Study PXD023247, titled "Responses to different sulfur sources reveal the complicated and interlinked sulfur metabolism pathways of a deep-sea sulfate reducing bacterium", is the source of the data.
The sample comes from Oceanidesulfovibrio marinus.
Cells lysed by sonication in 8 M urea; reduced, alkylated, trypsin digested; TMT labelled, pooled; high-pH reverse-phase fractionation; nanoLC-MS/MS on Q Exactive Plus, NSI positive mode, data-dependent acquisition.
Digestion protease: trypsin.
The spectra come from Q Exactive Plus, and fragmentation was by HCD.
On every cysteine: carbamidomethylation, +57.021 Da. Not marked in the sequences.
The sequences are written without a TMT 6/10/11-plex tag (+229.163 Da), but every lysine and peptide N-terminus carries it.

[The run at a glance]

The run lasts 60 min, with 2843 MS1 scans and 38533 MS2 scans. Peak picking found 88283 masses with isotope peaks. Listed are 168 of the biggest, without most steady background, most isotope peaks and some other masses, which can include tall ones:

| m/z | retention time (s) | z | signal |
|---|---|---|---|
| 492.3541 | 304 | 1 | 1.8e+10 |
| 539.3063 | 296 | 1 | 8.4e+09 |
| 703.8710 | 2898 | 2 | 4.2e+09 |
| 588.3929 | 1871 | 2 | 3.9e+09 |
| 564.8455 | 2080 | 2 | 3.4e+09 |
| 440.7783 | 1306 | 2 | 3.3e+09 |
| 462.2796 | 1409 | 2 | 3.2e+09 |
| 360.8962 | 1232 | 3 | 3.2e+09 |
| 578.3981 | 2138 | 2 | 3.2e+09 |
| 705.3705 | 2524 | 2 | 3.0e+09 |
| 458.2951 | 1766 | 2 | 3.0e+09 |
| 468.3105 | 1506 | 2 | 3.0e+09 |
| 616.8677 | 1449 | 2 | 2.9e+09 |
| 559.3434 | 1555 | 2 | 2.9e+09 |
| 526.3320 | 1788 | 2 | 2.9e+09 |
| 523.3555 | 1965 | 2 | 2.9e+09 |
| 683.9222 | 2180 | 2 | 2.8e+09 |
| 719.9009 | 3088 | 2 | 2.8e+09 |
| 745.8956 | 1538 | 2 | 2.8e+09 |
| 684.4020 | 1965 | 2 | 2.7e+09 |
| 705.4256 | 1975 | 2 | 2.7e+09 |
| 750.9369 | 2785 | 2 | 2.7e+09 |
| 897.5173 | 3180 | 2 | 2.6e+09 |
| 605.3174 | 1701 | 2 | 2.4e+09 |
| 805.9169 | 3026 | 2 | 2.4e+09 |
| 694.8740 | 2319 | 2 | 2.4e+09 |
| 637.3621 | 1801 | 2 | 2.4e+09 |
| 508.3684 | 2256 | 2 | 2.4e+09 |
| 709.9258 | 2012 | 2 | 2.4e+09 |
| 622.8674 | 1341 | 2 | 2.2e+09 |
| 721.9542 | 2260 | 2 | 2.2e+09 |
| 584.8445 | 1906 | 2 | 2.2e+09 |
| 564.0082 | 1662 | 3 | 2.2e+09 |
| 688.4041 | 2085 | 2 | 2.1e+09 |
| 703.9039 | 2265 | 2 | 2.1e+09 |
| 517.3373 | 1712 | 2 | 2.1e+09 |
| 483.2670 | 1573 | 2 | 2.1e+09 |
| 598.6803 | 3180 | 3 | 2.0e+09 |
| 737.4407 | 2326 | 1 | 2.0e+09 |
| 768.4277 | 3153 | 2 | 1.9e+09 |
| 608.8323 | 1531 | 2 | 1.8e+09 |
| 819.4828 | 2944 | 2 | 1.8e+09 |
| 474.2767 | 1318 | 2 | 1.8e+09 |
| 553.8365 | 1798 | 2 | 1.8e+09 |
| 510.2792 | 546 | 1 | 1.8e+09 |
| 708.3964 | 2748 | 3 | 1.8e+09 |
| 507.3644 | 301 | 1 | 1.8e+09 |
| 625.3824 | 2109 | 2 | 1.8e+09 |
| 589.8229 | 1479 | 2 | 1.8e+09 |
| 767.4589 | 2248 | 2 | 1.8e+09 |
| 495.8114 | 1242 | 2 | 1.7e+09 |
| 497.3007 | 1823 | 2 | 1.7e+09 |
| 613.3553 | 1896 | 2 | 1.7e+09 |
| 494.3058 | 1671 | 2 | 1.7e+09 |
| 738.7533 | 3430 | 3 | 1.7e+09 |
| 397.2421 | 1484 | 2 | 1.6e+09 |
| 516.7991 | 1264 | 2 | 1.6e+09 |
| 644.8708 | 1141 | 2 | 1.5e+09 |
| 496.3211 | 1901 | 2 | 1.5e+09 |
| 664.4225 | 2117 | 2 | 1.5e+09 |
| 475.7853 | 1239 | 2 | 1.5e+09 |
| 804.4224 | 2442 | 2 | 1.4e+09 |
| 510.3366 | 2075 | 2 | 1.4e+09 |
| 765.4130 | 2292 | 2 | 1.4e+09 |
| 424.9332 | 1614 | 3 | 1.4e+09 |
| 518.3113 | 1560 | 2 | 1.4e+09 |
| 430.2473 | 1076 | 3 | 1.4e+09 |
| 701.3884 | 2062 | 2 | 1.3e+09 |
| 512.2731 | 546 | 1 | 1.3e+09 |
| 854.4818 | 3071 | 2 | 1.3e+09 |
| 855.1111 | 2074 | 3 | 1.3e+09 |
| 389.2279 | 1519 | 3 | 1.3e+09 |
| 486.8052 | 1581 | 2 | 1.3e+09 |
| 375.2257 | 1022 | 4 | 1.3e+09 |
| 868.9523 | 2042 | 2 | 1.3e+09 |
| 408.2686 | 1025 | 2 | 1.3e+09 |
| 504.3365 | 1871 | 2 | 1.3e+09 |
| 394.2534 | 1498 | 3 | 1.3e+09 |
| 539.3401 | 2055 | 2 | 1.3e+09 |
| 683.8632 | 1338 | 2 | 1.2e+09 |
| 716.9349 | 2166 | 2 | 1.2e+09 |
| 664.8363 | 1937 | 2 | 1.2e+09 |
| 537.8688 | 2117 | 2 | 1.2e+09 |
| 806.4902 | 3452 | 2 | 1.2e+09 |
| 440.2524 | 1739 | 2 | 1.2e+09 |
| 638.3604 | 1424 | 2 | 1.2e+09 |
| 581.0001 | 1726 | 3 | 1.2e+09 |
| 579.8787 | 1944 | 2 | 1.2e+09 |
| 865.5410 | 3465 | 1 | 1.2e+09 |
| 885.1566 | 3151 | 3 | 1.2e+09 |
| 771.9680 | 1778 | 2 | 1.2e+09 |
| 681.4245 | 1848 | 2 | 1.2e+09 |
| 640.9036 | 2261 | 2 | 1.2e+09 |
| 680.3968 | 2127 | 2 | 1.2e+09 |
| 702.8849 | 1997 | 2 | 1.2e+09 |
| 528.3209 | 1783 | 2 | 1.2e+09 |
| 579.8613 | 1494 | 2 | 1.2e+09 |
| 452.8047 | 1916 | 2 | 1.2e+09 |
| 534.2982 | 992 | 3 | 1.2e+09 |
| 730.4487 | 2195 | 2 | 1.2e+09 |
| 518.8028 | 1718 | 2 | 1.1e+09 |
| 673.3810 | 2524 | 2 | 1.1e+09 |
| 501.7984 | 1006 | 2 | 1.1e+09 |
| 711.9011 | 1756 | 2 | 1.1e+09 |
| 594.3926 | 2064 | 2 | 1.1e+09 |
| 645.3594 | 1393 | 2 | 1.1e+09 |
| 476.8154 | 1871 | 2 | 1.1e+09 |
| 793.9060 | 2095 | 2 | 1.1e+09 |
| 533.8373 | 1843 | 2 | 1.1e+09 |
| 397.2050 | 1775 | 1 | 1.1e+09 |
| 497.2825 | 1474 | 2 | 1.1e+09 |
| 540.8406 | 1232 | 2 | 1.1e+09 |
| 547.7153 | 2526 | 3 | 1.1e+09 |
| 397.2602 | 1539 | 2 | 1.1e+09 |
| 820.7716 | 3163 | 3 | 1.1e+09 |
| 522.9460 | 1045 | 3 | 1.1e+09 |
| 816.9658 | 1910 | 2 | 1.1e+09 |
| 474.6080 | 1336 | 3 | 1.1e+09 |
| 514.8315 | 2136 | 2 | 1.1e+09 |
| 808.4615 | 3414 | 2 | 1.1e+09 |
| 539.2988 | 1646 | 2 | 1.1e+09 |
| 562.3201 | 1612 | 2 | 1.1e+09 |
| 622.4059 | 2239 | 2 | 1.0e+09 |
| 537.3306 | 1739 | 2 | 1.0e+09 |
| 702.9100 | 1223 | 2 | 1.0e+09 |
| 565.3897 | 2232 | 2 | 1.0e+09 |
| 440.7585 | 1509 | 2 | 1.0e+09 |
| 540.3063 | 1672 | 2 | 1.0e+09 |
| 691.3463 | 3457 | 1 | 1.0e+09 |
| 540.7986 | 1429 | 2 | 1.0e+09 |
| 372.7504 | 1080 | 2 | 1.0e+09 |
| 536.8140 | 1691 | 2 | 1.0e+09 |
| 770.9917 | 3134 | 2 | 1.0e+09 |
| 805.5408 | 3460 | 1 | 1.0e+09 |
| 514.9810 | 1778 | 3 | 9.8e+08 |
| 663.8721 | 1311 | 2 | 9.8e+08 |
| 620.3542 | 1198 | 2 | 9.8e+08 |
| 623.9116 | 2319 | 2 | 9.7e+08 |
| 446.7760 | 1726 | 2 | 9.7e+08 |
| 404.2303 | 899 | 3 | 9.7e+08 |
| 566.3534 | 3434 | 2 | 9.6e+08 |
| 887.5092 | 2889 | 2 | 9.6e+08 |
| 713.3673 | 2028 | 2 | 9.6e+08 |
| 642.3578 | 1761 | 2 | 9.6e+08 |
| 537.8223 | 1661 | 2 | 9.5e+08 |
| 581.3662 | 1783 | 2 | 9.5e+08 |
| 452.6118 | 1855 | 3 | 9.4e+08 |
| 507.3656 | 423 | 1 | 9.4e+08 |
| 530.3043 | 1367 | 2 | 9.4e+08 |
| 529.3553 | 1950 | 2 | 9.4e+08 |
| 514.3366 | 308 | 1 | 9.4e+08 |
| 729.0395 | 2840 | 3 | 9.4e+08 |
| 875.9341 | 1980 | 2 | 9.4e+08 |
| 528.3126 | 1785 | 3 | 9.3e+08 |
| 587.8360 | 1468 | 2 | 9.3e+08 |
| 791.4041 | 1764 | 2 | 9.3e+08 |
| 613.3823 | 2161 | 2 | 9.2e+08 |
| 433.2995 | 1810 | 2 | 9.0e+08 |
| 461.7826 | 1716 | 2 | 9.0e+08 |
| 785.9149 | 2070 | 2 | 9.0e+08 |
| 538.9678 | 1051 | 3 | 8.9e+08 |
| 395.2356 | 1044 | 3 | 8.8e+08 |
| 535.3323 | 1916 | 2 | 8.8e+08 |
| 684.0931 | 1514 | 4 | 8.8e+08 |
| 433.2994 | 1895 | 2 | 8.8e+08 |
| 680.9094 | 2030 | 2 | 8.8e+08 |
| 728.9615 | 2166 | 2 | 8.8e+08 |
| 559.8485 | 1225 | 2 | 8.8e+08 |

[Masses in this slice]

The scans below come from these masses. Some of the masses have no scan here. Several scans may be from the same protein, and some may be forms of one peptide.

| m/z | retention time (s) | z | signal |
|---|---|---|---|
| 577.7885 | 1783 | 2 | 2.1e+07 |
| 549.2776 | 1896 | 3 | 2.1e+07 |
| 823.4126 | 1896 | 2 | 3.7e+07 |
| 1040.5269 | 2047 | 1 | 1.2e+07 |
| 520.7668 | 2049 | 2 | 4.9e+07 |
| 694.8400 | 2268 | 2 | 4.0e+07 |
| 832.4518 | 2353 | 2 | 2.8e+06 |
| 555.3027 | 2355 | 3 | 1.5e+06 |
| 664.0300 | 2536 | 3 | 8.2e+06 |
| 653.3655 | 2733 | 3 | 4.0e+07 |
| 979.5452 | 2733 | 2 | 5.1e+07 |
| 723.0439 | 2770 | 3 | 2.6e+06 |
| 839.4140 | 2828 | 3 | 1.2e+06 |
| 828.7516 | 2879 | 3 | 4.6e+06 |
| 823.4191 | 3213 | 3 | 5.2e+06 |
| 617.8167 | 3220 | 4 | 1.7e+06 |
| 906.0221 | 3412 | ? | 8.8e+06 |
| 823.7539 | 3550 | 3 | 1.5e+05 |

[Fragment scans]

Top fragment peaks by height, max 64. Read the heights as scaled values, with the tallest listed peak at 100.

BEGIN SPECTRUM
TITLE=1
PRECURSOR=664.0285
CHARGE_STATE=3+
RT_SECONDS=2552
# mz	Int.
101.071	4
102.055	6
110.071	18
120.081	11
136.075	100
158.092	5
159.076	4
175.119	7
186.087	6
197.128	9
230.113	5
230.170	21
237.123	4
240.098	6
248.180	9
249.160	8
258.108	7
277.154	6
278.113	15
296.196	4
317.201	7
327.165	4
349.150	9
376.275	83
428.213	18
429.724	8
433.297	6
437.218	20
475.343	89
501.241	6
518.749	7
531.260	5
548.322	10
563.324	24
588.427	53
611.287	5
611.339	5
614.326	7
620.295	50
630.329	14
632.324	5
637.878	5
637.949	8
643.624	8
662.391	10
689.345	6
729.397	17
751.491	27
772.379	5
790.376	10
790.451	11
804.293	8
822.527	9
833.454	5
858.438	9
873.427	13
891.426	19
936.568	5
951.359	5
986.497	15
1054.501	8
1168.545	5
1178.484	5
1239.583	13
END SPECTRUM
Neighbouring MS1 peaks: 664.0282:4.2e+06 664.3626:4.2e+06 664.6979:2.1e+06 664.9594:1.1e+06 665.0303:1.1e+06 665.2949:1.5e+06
Matches: {"SPW[+31.9898]GTTYNAYLVK": 0.90}
From: FprA family A-type flavoprotein (DQK91_13865, A0A6P1ZEH7)
Marked peaks: imm(Y) = 136.075, internal-NA-CO = 158.092, internal-GT = 159.076, internal-NA = 186.087, whole tag = 230.170, internal-YL-CO = 249.160, internal-YL = 277.154, internal-YN = 278.113, b1 = 317.201, internal-YNA = 349.150, y1 = 376.275, y2 = 475.343, y3 = 588.427, b3 = 632.324, b4 = 689.345, y4 = 751.491, b5-H2O = 772.379, y5 = 822.527, b6-H2O = 873.427, y6 = 936.568, b7 = 1054.501, b8 = 1168.545, b9 = 1239.583

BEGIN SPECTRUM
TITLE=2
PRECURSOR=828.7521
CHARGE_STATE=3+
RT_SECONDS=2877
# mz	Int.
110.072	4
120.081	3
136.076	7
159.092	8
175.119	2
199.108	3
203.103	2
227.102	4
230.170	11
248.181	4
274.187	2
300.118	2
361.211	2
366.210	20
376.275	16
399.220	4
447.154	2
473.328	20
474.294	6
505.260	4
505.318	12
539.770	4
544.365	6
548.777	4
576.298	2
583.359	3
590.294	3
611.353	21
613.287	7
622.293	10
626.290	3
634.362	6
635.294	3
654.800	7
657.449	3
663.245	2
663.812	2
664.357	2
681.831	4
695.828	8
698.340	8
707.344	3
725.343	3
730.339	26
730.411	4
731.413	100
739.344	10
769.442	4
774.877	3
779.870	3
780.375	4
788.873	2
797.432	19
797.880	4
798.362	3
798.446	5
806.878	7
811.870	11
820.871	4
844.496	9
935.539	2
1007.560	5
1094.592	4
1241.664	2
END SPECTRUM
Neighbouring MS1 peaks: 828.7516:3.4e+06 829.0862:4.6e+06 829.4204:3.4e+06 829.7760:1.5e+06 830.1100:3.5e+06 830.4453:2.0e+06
Matches: {"MLHWPDSM[+15.9949]FSYIPEEK": 0.99}
From: FprA family A-type flavoprotein (DQK91_13865, A0A6P1ZEH7)
Marked peaks: imm(H) = 110.072, imm(F) = 120.081, imm(Y) = 136.076, imm(W) = 159.092, internal-PE-CO = 199.108, internal-PE = 227.102, whole tag = 230.170, internal-PDS = 300.118, b1 = 361.211, y4++ = 366.210, y1 = 376.275, b4++ = 399.220, internal-PDSM[+15.9949] = 447.154, b2 = 474.294, b6++ = 505.260, y2 = 505.318, b7-H2O++ = 539.770, b7++ = 548.777, a3 = 583.359, b3 = 611.353, b8-H2O++ = 613.287, b8++ = 622.293, y3 = 634.362, b9++ = 695.828, b10-H2O++ = 730.339, y4 = 731.413, b10++ = 739.344, a4 = 769.442, b4 = 797.432, b11-H2O++ = 811.870, b11++ = 820.871, y5 = 844.496, y6 = 1007.560, y7 = 1094.592, y8 = 1241.664

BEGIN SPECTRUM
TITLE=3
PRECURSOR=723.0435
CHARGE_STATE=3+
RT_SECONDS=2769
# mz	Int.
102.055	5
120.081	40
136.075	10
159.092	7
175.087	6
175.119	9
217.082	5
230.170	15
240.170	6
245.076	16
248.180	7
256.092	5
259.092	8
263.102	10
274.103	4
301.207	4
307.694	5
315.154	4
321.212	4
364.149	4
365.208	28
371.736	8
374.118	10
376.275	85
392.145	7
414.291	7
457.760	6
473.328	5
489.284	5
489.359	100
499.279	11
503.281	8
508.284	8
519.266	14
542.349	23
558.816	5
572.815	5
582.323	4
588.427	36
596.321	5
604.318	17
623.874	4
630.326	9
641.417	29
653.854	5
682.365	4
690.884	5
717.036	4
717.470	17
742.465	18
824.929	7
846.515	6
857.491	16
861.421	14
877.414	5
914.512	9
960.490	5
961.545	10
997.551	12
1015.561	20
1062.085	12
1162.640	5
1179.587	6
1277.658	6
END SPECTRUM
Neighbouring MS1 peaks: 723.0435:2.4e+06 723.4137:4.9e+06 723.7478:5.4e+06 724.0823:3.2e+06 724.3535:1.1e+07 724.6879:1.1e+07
Matches: {"LRDDIYW[+15.9949]VGAVDWASR": 0.90}
From: FprA family A-type flavoprotein (DQK91_13865, A0A6P1ZEH7)
Marked peaks: imm(Y) = 136.075, imm(W) = 159.092, y1 = 175.119, whole tag = 230.170, b3++ = 307.694, b4++ = 365.208, b6++ = 503.281, y4 = 519.266, b7++ = 604.318, b8++ = 653.854, b9++ = 682.365, p-H2O+++ = 717.036, b12++ = 824.929, y8 = 861.421, y9 = 960.490

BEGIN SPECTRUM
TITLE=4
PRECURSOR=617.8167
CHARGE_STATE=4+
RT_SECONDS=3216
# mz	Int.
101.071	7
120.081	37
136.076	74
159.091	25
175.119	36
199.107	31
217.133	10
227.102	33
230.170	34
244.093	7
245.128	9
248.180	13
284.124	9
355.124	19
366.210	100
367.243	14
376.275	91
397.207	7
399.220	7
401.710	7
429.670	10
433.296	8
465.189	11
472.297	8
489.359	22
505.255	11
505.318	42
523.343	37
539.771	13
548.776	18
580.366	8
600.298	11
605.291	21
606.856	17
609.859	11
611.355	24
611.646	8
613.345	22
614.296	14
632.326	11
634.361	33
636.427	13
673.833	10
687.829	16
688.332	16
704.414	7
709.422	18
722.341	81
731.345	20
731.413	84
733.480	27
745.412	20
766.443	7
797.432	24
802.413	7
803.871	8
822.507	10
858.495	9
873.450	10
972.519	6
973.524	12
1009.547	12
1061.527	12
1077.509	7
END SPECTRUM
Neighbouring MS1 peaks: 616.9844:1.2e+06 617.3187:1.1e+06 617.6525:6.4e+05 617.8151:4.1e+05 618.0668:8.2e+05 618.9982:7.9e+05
Relative to scan 2, this peptide measures about 16.00 Da lighter. Recurring here: that scan's b4++, b6++, b7++, y1, y2, y3, y4 and y4++. Shifted by that mass, divided by the ion's charge: that scan's b8++ to 614.296, b9++ to 687.829, b10++ to 731.345.
Matches: {"MLHWPDSMFSYIPEEK": 0.99}
From: FprA family A-type flavoprotein (DQK91_13865, A0A6P1ZEH7)
Marked peaks: imm(F) = 120.081, imm(Y) = 136.076, imm(W) = 159.091, internal-PE-CO = 199.107, internal-PE = 227.102, whole tag = 230.170, y4++ = 366.210, y1 = 376.275, b4++ = 399.220, b6++ = 505.255, y2 = 505.318, b7-H2O++ = 539.771, b7++ = 548.776, b8-H2O++ = 605.291, b3 = 611.355, b8++ = 614.296, y3 = 634.361, b9++ = 687.829, b9++ isotope = 688.332, b10-H2O++ = 722.341, b10++ = 731.345, y4 = 731.413, b4 = 797.432, b11-H2O++ = 803.871

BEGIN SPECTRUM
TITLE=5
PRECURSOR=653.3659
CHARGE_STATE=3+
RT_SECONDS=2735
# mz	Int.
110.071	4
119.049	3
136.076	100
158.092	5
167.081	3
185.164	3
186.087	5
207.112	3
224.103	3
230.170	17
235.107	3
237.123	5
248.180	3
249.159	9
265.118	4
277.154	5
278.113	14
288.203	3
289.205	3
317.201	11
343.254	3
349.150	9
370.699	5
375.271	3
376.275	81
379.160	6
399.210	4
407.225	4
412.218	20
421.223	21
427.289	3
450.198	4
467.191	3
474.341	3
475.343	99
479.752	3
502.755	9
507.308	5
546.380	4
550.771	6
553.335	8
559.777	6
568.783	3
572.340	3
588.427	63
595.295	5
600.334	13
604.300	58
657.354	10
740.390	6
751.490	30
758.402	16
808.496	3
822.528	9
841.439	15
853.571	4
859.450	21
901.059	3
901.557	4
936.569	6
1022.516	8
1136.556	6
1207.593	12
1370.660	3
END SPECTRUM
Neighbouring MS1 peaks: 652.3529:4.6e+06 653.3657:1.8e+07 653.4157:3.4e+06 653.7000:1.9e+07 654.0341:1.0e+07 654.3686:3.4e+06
Relative to scan 1, this peptide measures about 31.99 Da lighter. The peaks in common include that scan's b1, y1, y2, y3, y4, y5 and y6. Moved by the same mass: scan 1's b3 to 600.334, b4 to 657.354, b7 to 1022.516, b8 to 1136.556, b9 to 1207.593.
Matches: {"SPWGTTYNAYLVK": 0.99}
From: FprA family A-type flavoprotein (DQK91_13865, A0A6P1ZEH7)
Marked peaks: imm(Y) = 136.076, internal-NA-CO = 158.092, internal-NA = 186.087, internal-AY-CO = 207.112, whole tag = 230.170, internal-AY = 235.107, internal-TY-CO = 237.123, internal-YL-CO = 249.159, internal-TY = 265.118, internal-YL = 277.154, internal-YN = 278.113, a1 = 289.205, b1 = 317.201, internal-YNA = 349.150, y1 = 376.275, internal-TYN = 379.160, internal-TYNA = 450.198, y2 = 475.343, a3 = 572.340, y3 = 588.427, b3 = 600.334, b4 = 657.354, b5-H2O = 740.390, y4 = 751.490, b5 = 758.402, y5 = 822.528, b6-H2O = 841.439, b6 = 859.450, y6 = 936.569, b7 = 1022.516, b8 = 1136.556, b9 = 1207.593, b10 = 1370.660

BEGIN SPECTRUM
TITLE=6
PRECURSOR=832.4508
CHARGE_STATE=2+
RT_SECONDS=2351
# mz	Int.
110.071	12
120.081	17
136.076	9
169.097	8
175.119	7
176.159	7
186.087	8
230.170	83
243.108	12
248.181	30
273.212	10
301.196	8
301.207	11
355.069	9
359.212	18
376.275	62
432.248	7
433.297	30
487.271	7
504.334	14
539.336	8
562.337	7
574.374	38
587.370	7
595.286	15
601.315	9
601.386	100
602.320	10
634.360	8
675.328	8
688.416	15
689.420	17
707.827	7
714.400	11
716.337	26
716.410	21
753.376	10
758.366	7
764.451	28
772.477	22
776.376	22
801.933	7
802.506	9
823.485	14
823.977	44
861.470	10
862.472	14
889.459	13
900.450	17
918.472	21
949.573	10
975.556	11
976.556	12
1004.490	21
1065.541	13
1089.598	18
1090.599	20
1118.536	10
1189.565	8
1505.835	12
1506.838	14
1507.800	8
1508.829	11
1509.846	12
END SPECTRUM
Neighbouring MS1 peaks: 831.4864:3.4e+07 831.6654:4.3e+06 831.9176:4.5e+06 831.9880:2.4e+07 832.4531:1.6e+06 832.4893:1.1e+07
Matches: {"AMGTYFPQYK": 0.99}
From: FprA family A-type flavoprotein (DQK91_13865, A0A6P1ZEH7)
Marked peaks: imm(F) = 120.081, imm(Y) = 136.076, whole tag = 230.170, a1 = 273.212, b1 = 301.207, y1 = 376.275, b2 = 432.248, y2 = 539.336, b5 = 753.376, y4 = 764.451, b6 = 900.450
Probably mixed in: EQNLFLNPTK, charge 2, m/z 831.49; its peaks: b2 = 487.271, y3 = 574.374, b3 = 601.315, y4 = 688.416, b4 = 714.400, b5 = 861.470

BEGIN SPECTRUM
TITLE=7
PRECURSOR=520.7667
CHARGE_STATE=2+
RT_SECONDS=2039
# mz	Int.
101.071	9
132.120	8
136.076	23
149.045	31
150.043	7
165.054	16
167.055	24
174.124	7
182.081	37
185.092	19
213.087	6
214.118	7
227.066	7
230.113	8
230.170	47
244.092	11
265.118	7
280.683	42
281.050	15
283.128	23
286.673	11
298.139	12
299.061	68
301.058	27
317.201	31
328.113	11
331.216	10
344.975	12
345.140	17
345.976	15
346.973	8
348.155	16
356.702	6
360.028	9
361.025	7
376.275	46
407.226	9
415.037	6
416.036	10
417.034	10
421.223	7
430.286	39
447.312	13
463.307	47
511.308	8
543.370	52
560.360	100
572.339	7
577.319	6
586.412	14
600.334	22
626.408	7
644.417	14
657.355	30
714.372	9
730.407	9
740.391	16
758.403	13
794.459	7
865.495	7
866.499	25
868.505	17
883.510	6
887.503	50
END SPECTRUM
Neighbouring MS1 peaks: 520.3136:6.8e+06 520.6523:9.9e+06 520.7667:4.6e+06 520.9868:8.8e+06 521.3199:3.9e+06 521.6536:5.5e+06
Against scan 5, the neutral mass is about 917.56 Da lighter. Shared peaks include that scan's b1, b3, b4 and b5.
Matches: {"SPWGTTY": 0.98}
From: FprA family A-type flavoprotein (DQK91_13865, A0A6P1ZEH7)
Marked peaks: imm(Y) = 136.076, y1 = 182.081, whole tag = 230.170, y2-H2O = 265.118, y2 = 283.128, b1 = 317.201, a3 = 572.339, b3 = 600.334, b4 = 657.355, a5 = 730.407, b5-H2O = 740.391, b5 = 758.403

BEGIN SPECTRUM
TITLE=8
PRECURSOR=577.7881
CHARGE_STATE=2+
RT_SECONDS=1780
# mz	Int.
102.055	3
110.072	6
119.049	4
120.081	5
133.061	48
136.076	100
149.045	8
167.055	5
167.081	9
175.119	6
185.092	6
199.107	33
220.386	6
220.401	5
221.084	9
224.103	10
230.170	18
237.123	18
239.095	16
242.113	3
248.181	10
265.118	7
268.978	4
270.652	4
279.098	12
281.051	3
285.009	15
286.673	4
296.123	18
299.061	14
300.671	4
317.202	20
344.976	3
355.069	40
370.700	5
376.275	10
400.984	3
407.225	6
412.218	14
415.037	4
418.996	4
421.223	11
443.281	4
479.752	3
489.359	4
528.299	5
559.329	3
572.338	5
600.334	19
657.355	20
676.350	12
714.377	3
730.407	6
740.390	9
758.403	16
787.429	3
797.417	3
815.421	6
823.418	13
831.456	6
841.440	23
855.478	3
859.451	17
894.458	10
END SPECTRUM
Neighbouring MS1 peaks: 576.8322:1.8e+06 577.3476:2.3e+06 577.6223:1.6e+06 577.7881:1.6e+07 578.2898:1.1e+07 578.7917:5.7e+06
Against scan 7, the neutral mass is about 114.04 Da heavier. Shared peaks include scan 7's b1, b3, b4 and b5. Shifted by that mass: scan 7's y1 to 296.123 (y2 here).
Matches: {"SPWGTTYN": 0.99}
From: FprA family A-type flavoprotein (DQK91_13865, A0A6P1ZEH7)
Marked peaks: y1 = 133.061, imm(Y) = 136.076, whole tag = 230.170, internal-TY-CO = 237.123, internal-TY = 265.118, y2-NH3 = 279.098, y2 = 296.123, b1 = 317.202, a3 = 572.338, b3 = 600.334, b4 = 657.355, a5 = 730.407, b5-H2O = 740.390, b5 = 758.403, a6 = 831.456, b6-H2O = 841.440, b6 = 859.451

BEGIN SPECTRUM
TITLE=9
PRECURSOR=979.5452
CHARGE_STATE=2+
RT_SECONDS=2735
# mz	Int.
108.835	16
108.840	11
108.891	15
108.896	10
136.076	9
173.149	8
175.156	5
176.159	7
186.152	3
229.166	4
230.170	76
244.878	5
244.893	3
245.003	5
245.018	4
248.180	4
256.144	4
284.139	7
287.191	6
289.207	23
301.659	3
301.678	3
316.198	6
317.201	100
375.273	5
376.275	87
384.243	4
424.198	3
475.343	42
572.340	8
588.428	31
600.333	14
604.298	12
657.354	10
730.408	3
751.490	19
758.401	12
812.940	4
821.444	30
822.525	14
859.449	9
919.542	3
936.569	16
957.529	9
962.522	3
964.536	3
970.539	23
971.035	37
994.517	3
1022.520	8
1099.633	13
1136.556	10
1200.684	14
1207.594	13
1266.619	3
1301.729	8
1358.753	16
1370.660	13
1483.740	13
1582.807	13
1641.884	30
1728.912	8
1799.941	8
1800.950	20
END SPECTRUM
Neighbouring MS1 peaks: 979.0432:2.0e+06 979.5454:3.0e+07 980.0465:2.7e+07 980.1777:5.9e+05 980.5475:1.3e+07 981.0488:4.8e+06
The same neutral mass as scan 5, at another charge and at about the same time. Recurring here: that scan's b9, b10, y1, y2, y3, y4, y5 and y6.
Matches: {"SPWGTTYNAYLVK": 0.99}
From: FprA family A-type flavoprotein (DQK91_13865, A0A6P1ZEH7)
Marked peaks: imm(Y) = 136.076, whole tag = 230.170, internal-PW-CO = 256.144, internal-PW = 284.139, a1 = 289.207, b1 = 317.201, y1 = 376.275, y2 = 475.343, a3 = 572.340, y3 = 588.428, b3 = 600.333, b4 = 657.354, a5 = 730.408, y4 = 751.490, b5 = 758.401, y12++ = 821.444, y5 = 822.525, b6 = 859.449, y6-NH3 = 919.542, y6 = 936.569, p-H2O++ = 970.539, p-NH3++ = 971.035, a7 = 994.517, b7 = 1022.520, y7 = 1099.633, b8 = 1136.556, y8 = 1200.684, b9 = 1207.594, y9 = 1301.729, y10 = 1358.753, b10 = 1370.660, b11 = 1483.740, b12 = 1582.807, y12 = 1641.884

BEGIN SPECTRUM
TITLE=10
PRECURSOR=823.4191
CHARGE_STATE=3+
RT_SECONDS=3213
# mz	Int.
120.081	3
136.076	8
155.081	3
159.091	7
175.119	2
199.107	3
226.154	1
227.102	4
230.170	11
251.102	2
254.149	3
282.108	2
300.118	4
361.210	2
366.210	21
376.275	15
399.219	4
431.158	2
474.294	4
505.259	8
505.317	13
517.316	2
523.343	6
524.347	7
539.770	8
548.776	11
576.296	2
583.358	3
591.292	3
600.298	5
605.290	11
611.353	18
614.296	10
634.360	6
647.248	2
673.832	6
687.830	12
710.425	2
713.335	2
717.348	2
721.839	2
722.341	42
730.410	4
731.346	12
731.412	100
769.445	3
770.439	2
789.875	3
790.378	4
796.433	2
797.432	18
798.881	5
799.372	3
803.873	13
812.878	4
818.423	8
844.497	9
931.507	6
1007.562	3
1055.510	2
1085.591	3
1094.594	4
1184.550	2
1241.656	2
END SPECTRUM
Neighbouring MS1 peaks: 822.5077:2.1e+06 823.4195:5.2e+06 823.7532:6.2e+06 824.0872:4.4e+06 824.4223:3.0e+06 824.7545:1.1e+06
Same neutral mass as scan 4, in a different charge state and at about the same time. Recurring here: scan 4's b8++, b9++, b10++, y1, y2, y3, y4 and y4++.
Matches: {"MLHWPDSMFSYIPEEK": 0.99}
From: FprA family A-type flavoprotein (DQK91_13865, A0A6P1ZEH7)
Marked peaks: imm(F) = 120.081, imm(Y) = 136.076, imm(W) = 159.091, internal-PE-CO = 199.107, internal-PE = 227.102, whole tag = 230.170, internal-SY = 251.102, internal-PDS-H2O = 282.108, internal-PDS = 300.118, b1 = 361.210, y4++ = 366.210, y1 = 376.275, b4++ = 399.219, internal-PDSM = 431.158, b2 = 474.294, b6++ = 505.259, y2 = 505.317, b7-H2O++ = 539.770, b7++ = 548.776, a3 = 583.358, b8-H2O++ = 605.290, b3 = 611.353, b8++ = 614.296, y3 = 634.360, b9++ = 687.830, b10-H2O++ = 722.341, b10++ = 731.346, y4 = 731.412, b4 = 797.432, b11-H2O++ = 803.873, b11++ = 812.878, y5 = 844.497, y6 = 1007.562, y7 = 1094.594, y8 = 1241.656
Probably mixed in: STVWDLPGVVETAEEHIAER, charge 3, m/z 823.10; its peaks: y1 = 175.119, b3 = 517.316, b5 = 818.423, b6 = 931.507, y9 = 1055.510, y10 = 1184.550

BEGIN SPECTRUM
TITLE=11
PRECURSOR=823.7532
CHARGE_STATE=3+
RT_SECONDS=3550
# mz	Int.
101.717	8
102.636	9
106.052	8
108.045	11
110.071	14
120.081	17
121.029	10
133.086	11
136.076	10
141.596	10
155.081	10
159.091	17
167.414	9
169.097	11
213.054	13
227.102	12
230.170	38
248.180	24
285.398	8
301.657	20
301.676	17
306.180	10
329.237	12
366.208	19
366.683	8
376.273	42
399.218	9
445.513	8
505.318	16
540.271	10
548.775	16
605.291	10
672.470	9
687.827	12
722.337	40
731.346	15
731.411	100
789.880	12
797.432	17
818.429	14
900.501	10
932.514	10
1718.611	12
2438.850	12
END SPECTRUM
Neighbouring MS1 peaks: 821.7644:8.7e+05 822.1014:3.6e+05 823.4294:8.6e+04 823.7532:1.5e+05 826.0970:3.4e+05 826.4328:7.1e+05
Matches: {"MLHWPDSMFSYIPEEK as its M+1 isotope": 0.99}
From: FprA family A-type flavoprotein (DQK91_13865, A0A6P1ZEH7)
Marked peaks: imm(H) = 110.071, imm(F) = 120.081, imm(Y) = 136.076, imm(W) = 159.091, internal-PE = 227.102, whole tag = 230.170, b3++ = 306.180, y4++ = 366.208, y1 = 376.273, b4++ = 399.218, y2 = 505.318, b7++ = 548.775, b8-H2O++ = 605.291, b9++ = 687.827, b10-H2O++ = 722.337, b10++ = 731.346, y4 = 731.411, b4 = 797.432

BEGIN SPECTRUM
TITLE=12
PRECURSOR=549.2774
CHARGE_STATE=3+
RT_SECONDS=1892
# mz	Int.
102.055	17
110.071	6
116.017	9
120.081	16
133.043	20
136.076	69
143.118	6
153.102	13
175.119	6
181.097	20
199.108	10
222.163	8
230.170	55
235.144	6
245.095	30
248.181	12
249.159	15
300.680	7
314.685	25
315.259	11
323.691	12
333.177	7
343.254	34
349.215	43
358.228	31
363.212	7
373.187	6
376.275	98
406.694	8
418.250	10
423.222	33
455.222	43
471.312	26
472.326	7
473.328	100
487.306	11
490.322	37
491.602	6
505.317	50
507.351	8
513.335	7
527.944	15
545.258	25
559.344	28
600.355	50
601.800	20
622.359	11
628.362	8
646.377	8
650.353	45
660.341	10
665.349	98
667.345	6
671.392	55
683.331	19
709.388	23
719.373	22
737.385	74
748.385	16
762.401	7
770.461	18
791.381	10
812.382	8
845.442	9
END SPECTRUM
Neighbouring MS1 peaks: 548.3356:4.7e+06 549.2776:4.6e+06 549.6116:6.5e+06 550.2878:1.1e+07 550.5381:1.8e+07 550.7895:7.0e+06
Matches: {"IFCSPM[+15.9949]CEK": 0.99}
From: FprA family A-type flavoprotein (DQK91_13865, A0A6P1ZEH7)
Marked peaks: imm(E) = 102.055, imm(F) = 120.081, imm(C(cam)) = 133.043, whole tag = 230.170, a1 = 315.259, y3++ = 333.177, b1 = 343.254, y1 = 376.275, y4++ = 406.694, y5-CH4SO++ = 423.222, y5++ = 455.222, y2-H2O = 487.306, b2 = 490.322, y2 = 505.317, p-CH4SO+++ = 527.944, a3 = 622.359, b3 = 650.353, y3 = 665.349, a4 = 709.388, b4-H2O = 719.373, b4 = 737.385, y4-CH4SO = 748.385, y4 = 812.382, y5-CH4SO = 845.442

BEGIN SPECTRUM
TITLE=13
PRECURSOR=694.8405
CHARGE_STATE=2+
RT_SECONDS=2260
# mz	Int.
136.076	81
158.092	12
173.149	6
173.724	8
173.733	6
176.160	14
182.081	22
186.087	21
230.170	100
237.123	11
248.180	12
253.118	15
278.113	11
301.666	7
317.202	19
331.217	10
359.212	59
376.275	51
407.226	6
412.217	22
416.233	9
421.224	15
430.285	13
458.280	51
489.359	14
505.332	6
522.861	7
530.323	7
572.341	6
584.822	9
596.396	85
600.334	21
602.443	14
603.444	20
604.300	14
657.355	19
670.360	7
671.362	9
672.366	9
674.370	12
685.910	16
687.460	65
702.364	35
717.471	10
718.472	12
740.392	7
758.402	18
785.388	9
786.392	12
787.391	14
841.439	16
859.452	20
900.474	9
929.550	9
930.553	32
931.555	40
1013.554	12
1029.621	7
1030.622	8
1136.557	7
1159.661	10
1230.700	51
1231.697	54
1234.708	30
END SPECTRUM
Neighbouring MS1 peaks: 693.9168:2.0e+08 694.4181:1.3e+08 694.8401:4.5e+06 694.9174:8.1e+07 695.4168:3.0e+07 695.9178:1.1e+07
Against scan 8, this peptide measures about 234.10 Da heavier. Recurring here: scan 8's b1, b3, b4, b5 and b6.
Matches: {"SPWGTTYNAY": 0.99}
From: FprA family A-type flavoprotein (DQK91_13865, A0A6P1ZEH7)
Marked peaks: imm(Y) = 136.076, y1 = 182.081, whole tag = 230.170, y2 = 253.118, b1 = 317.202, a3 = 572.341, b3 = 600.334, b4 = 657.355, b5-H2O = 740.392, b5 = 758.402, b6-H2O = 841.439, b6 = 859.452, b8 = 1136.557

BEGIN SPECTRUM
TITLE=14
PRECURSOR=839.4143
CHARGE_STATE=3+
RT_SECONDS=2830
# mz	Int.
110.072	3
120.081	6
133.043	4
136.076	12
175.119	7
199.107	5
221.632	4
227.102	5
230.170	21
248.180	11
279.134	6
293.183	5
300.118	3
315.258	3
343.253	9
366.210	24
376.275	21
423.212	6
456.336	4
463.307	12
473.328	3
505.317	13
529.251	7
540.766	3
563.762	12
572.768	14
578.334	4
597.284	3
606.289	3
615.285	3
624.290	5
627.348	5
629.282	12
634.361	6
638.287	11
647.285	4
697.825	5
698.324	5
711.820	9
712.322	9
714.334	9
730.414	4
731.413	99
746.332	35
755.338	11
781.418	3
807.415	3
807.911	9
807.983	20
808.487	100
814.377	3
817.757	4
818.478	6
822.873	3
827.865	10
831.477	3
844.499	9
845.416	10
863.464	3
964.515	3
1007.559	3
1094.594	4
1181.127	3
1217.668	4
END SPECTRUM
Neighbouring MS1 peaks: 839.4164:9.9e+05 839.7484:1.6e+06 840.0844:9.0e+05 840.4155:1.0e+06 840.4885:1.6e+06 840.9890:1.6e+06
Relative to scan 2, this peptide measures about 31.99 Da heavier. The peaks in common include scan 2's y1, y2, y3, y4, y4++, y5, y6 and y7. Shifted by that mass, divided by the ion's charge: scan 2's b8++ to 638.287, b9++ to 711.820, b10++ to 755.338.
Matches: {"M[+15.9949]LHW[+31.9898]PDSMFSYIPEEK": 0.90}
From: FprA family A-type flavoprotein (DQK91_13865, A0A6P1ZEH7)
Marked peaks: imm(H) = 110.072, imm(F) = 120.081, imm(Y) = 136.076, internal-PE-CO = 199.107, internal-PE = 227.102, whole tag = 230.170, internal-PDS = 300.118, y4++ = 366.210, y1 = 376.275, b4++ = 423.212, y2 = 505.317, b6++ = 529.251, b7-H2O++ = 563.762, b7++ = 572.768, b3 = 627.348, b8-H2O++ = 629.282, y3 = 634.361, b8++ = 638.287, b9++ = 711.820, b9++ isotope = 712.322, y4 = 731.413, b10-H2O++ = 746.332, b10++ = 755.338, b4-CH4SO = 781.418, b11-H2O++ = 827.865, y5 = 844.499, b4 = 845.416, y6 = 1007.559, y7 = 1094.594

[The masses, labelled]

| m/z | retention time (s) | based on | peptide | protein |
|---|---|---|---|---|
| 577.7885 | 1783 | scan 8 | SPWGTTYN | FprA family A-type flavoprotein (A0A6P1ZEH7) |
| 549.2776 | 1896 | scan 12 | IFCSPM[+15.9949]CEK | FprA family A-type flavoprotein (A0A6P1ZEH7) |
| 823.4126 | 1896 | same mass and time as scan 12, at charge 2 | IFCSPM[+15.9949]CEK | FprA family A-type flavoprotein (A0A6P1ZEH7) |
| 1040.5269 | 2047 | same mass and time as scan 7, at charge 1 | SPWGTTY | FprA family A-type flavoprotein (A0A6P1ZEH7) |
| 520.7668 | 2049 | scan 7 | SPWGTTY | FprA family A-type flavoprotein (A0A6P1ZEH7) |
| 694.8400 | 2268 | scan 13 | SPWGTTYNAY | FprA family A-type flavoprotein (A0A6P1ZEH7) |
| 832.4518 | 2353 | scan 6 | AMGTYFPQYK | FprA family A-type flavoprotein (A0A6P1ZEH7) |
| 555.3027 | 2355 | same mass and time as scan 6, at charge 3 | AMGTYFPQYK | FprA family A-type flavoprotein (A0A6P1ZEH7) |
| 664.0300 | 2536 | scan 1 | SPW[+31.9898]GTTYNAYLVK | FprA family A-type flavoprotein (A0A6P1ZEH7) |
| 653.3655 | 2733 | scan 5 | SPWGTTYNAYLVK | FprA family A-type flavoprotein (A0A6P1ZEH7) |
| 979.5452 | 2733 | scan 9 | SPWGTTYNAYLVK | FprA family A-type flavoprotein (A0A6P1ZEH7) |
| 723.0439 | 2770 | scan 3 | LRDDIYW[+15.9949]VGAVDWASR | FprA family A-type flavoprotein (A0A6P1ZEH7) |
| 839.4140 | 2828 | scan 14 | M[+15.9949]LHW[+31.9898]PDSMFSYIPEEK | FprA family A-type flavoprotein (A0A6P1ZEH7) |
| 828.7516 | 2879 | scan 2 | MLHWPDSM[+15.9949]FSYIPEEK | FprA family A-type flavoprotein (A0A6P1ZEH7) |
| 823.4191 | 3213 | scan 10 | MLHWPDSMFSYIPEEK | FprA family A-type flavoprotein (A0A6P1ZEH7) |
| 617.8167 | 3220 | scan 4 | MLHWPDSMFSYIPEEK | FprA family A-type flavoprotein (A0A6P1ZEH7) |
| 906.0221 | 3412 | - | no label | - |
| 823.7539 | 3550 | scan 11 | MLHWPDSMFSYIPEEK as its M+1 isotope | FprA family A-type flavoprotein (A0A6P1ZEH7) |

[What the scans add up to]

- Scans 1, 2, 3, 4, 5, 6, 7, 8, 9, 10, 11, 12, 13 and 14: 8 peptides of FprA family A-type flavoprotein (DQK91_13865, A0A6P1ZEH7). These scans cover residues 6-21, 29-41, 101-119 and 146-161 of its 403 residues.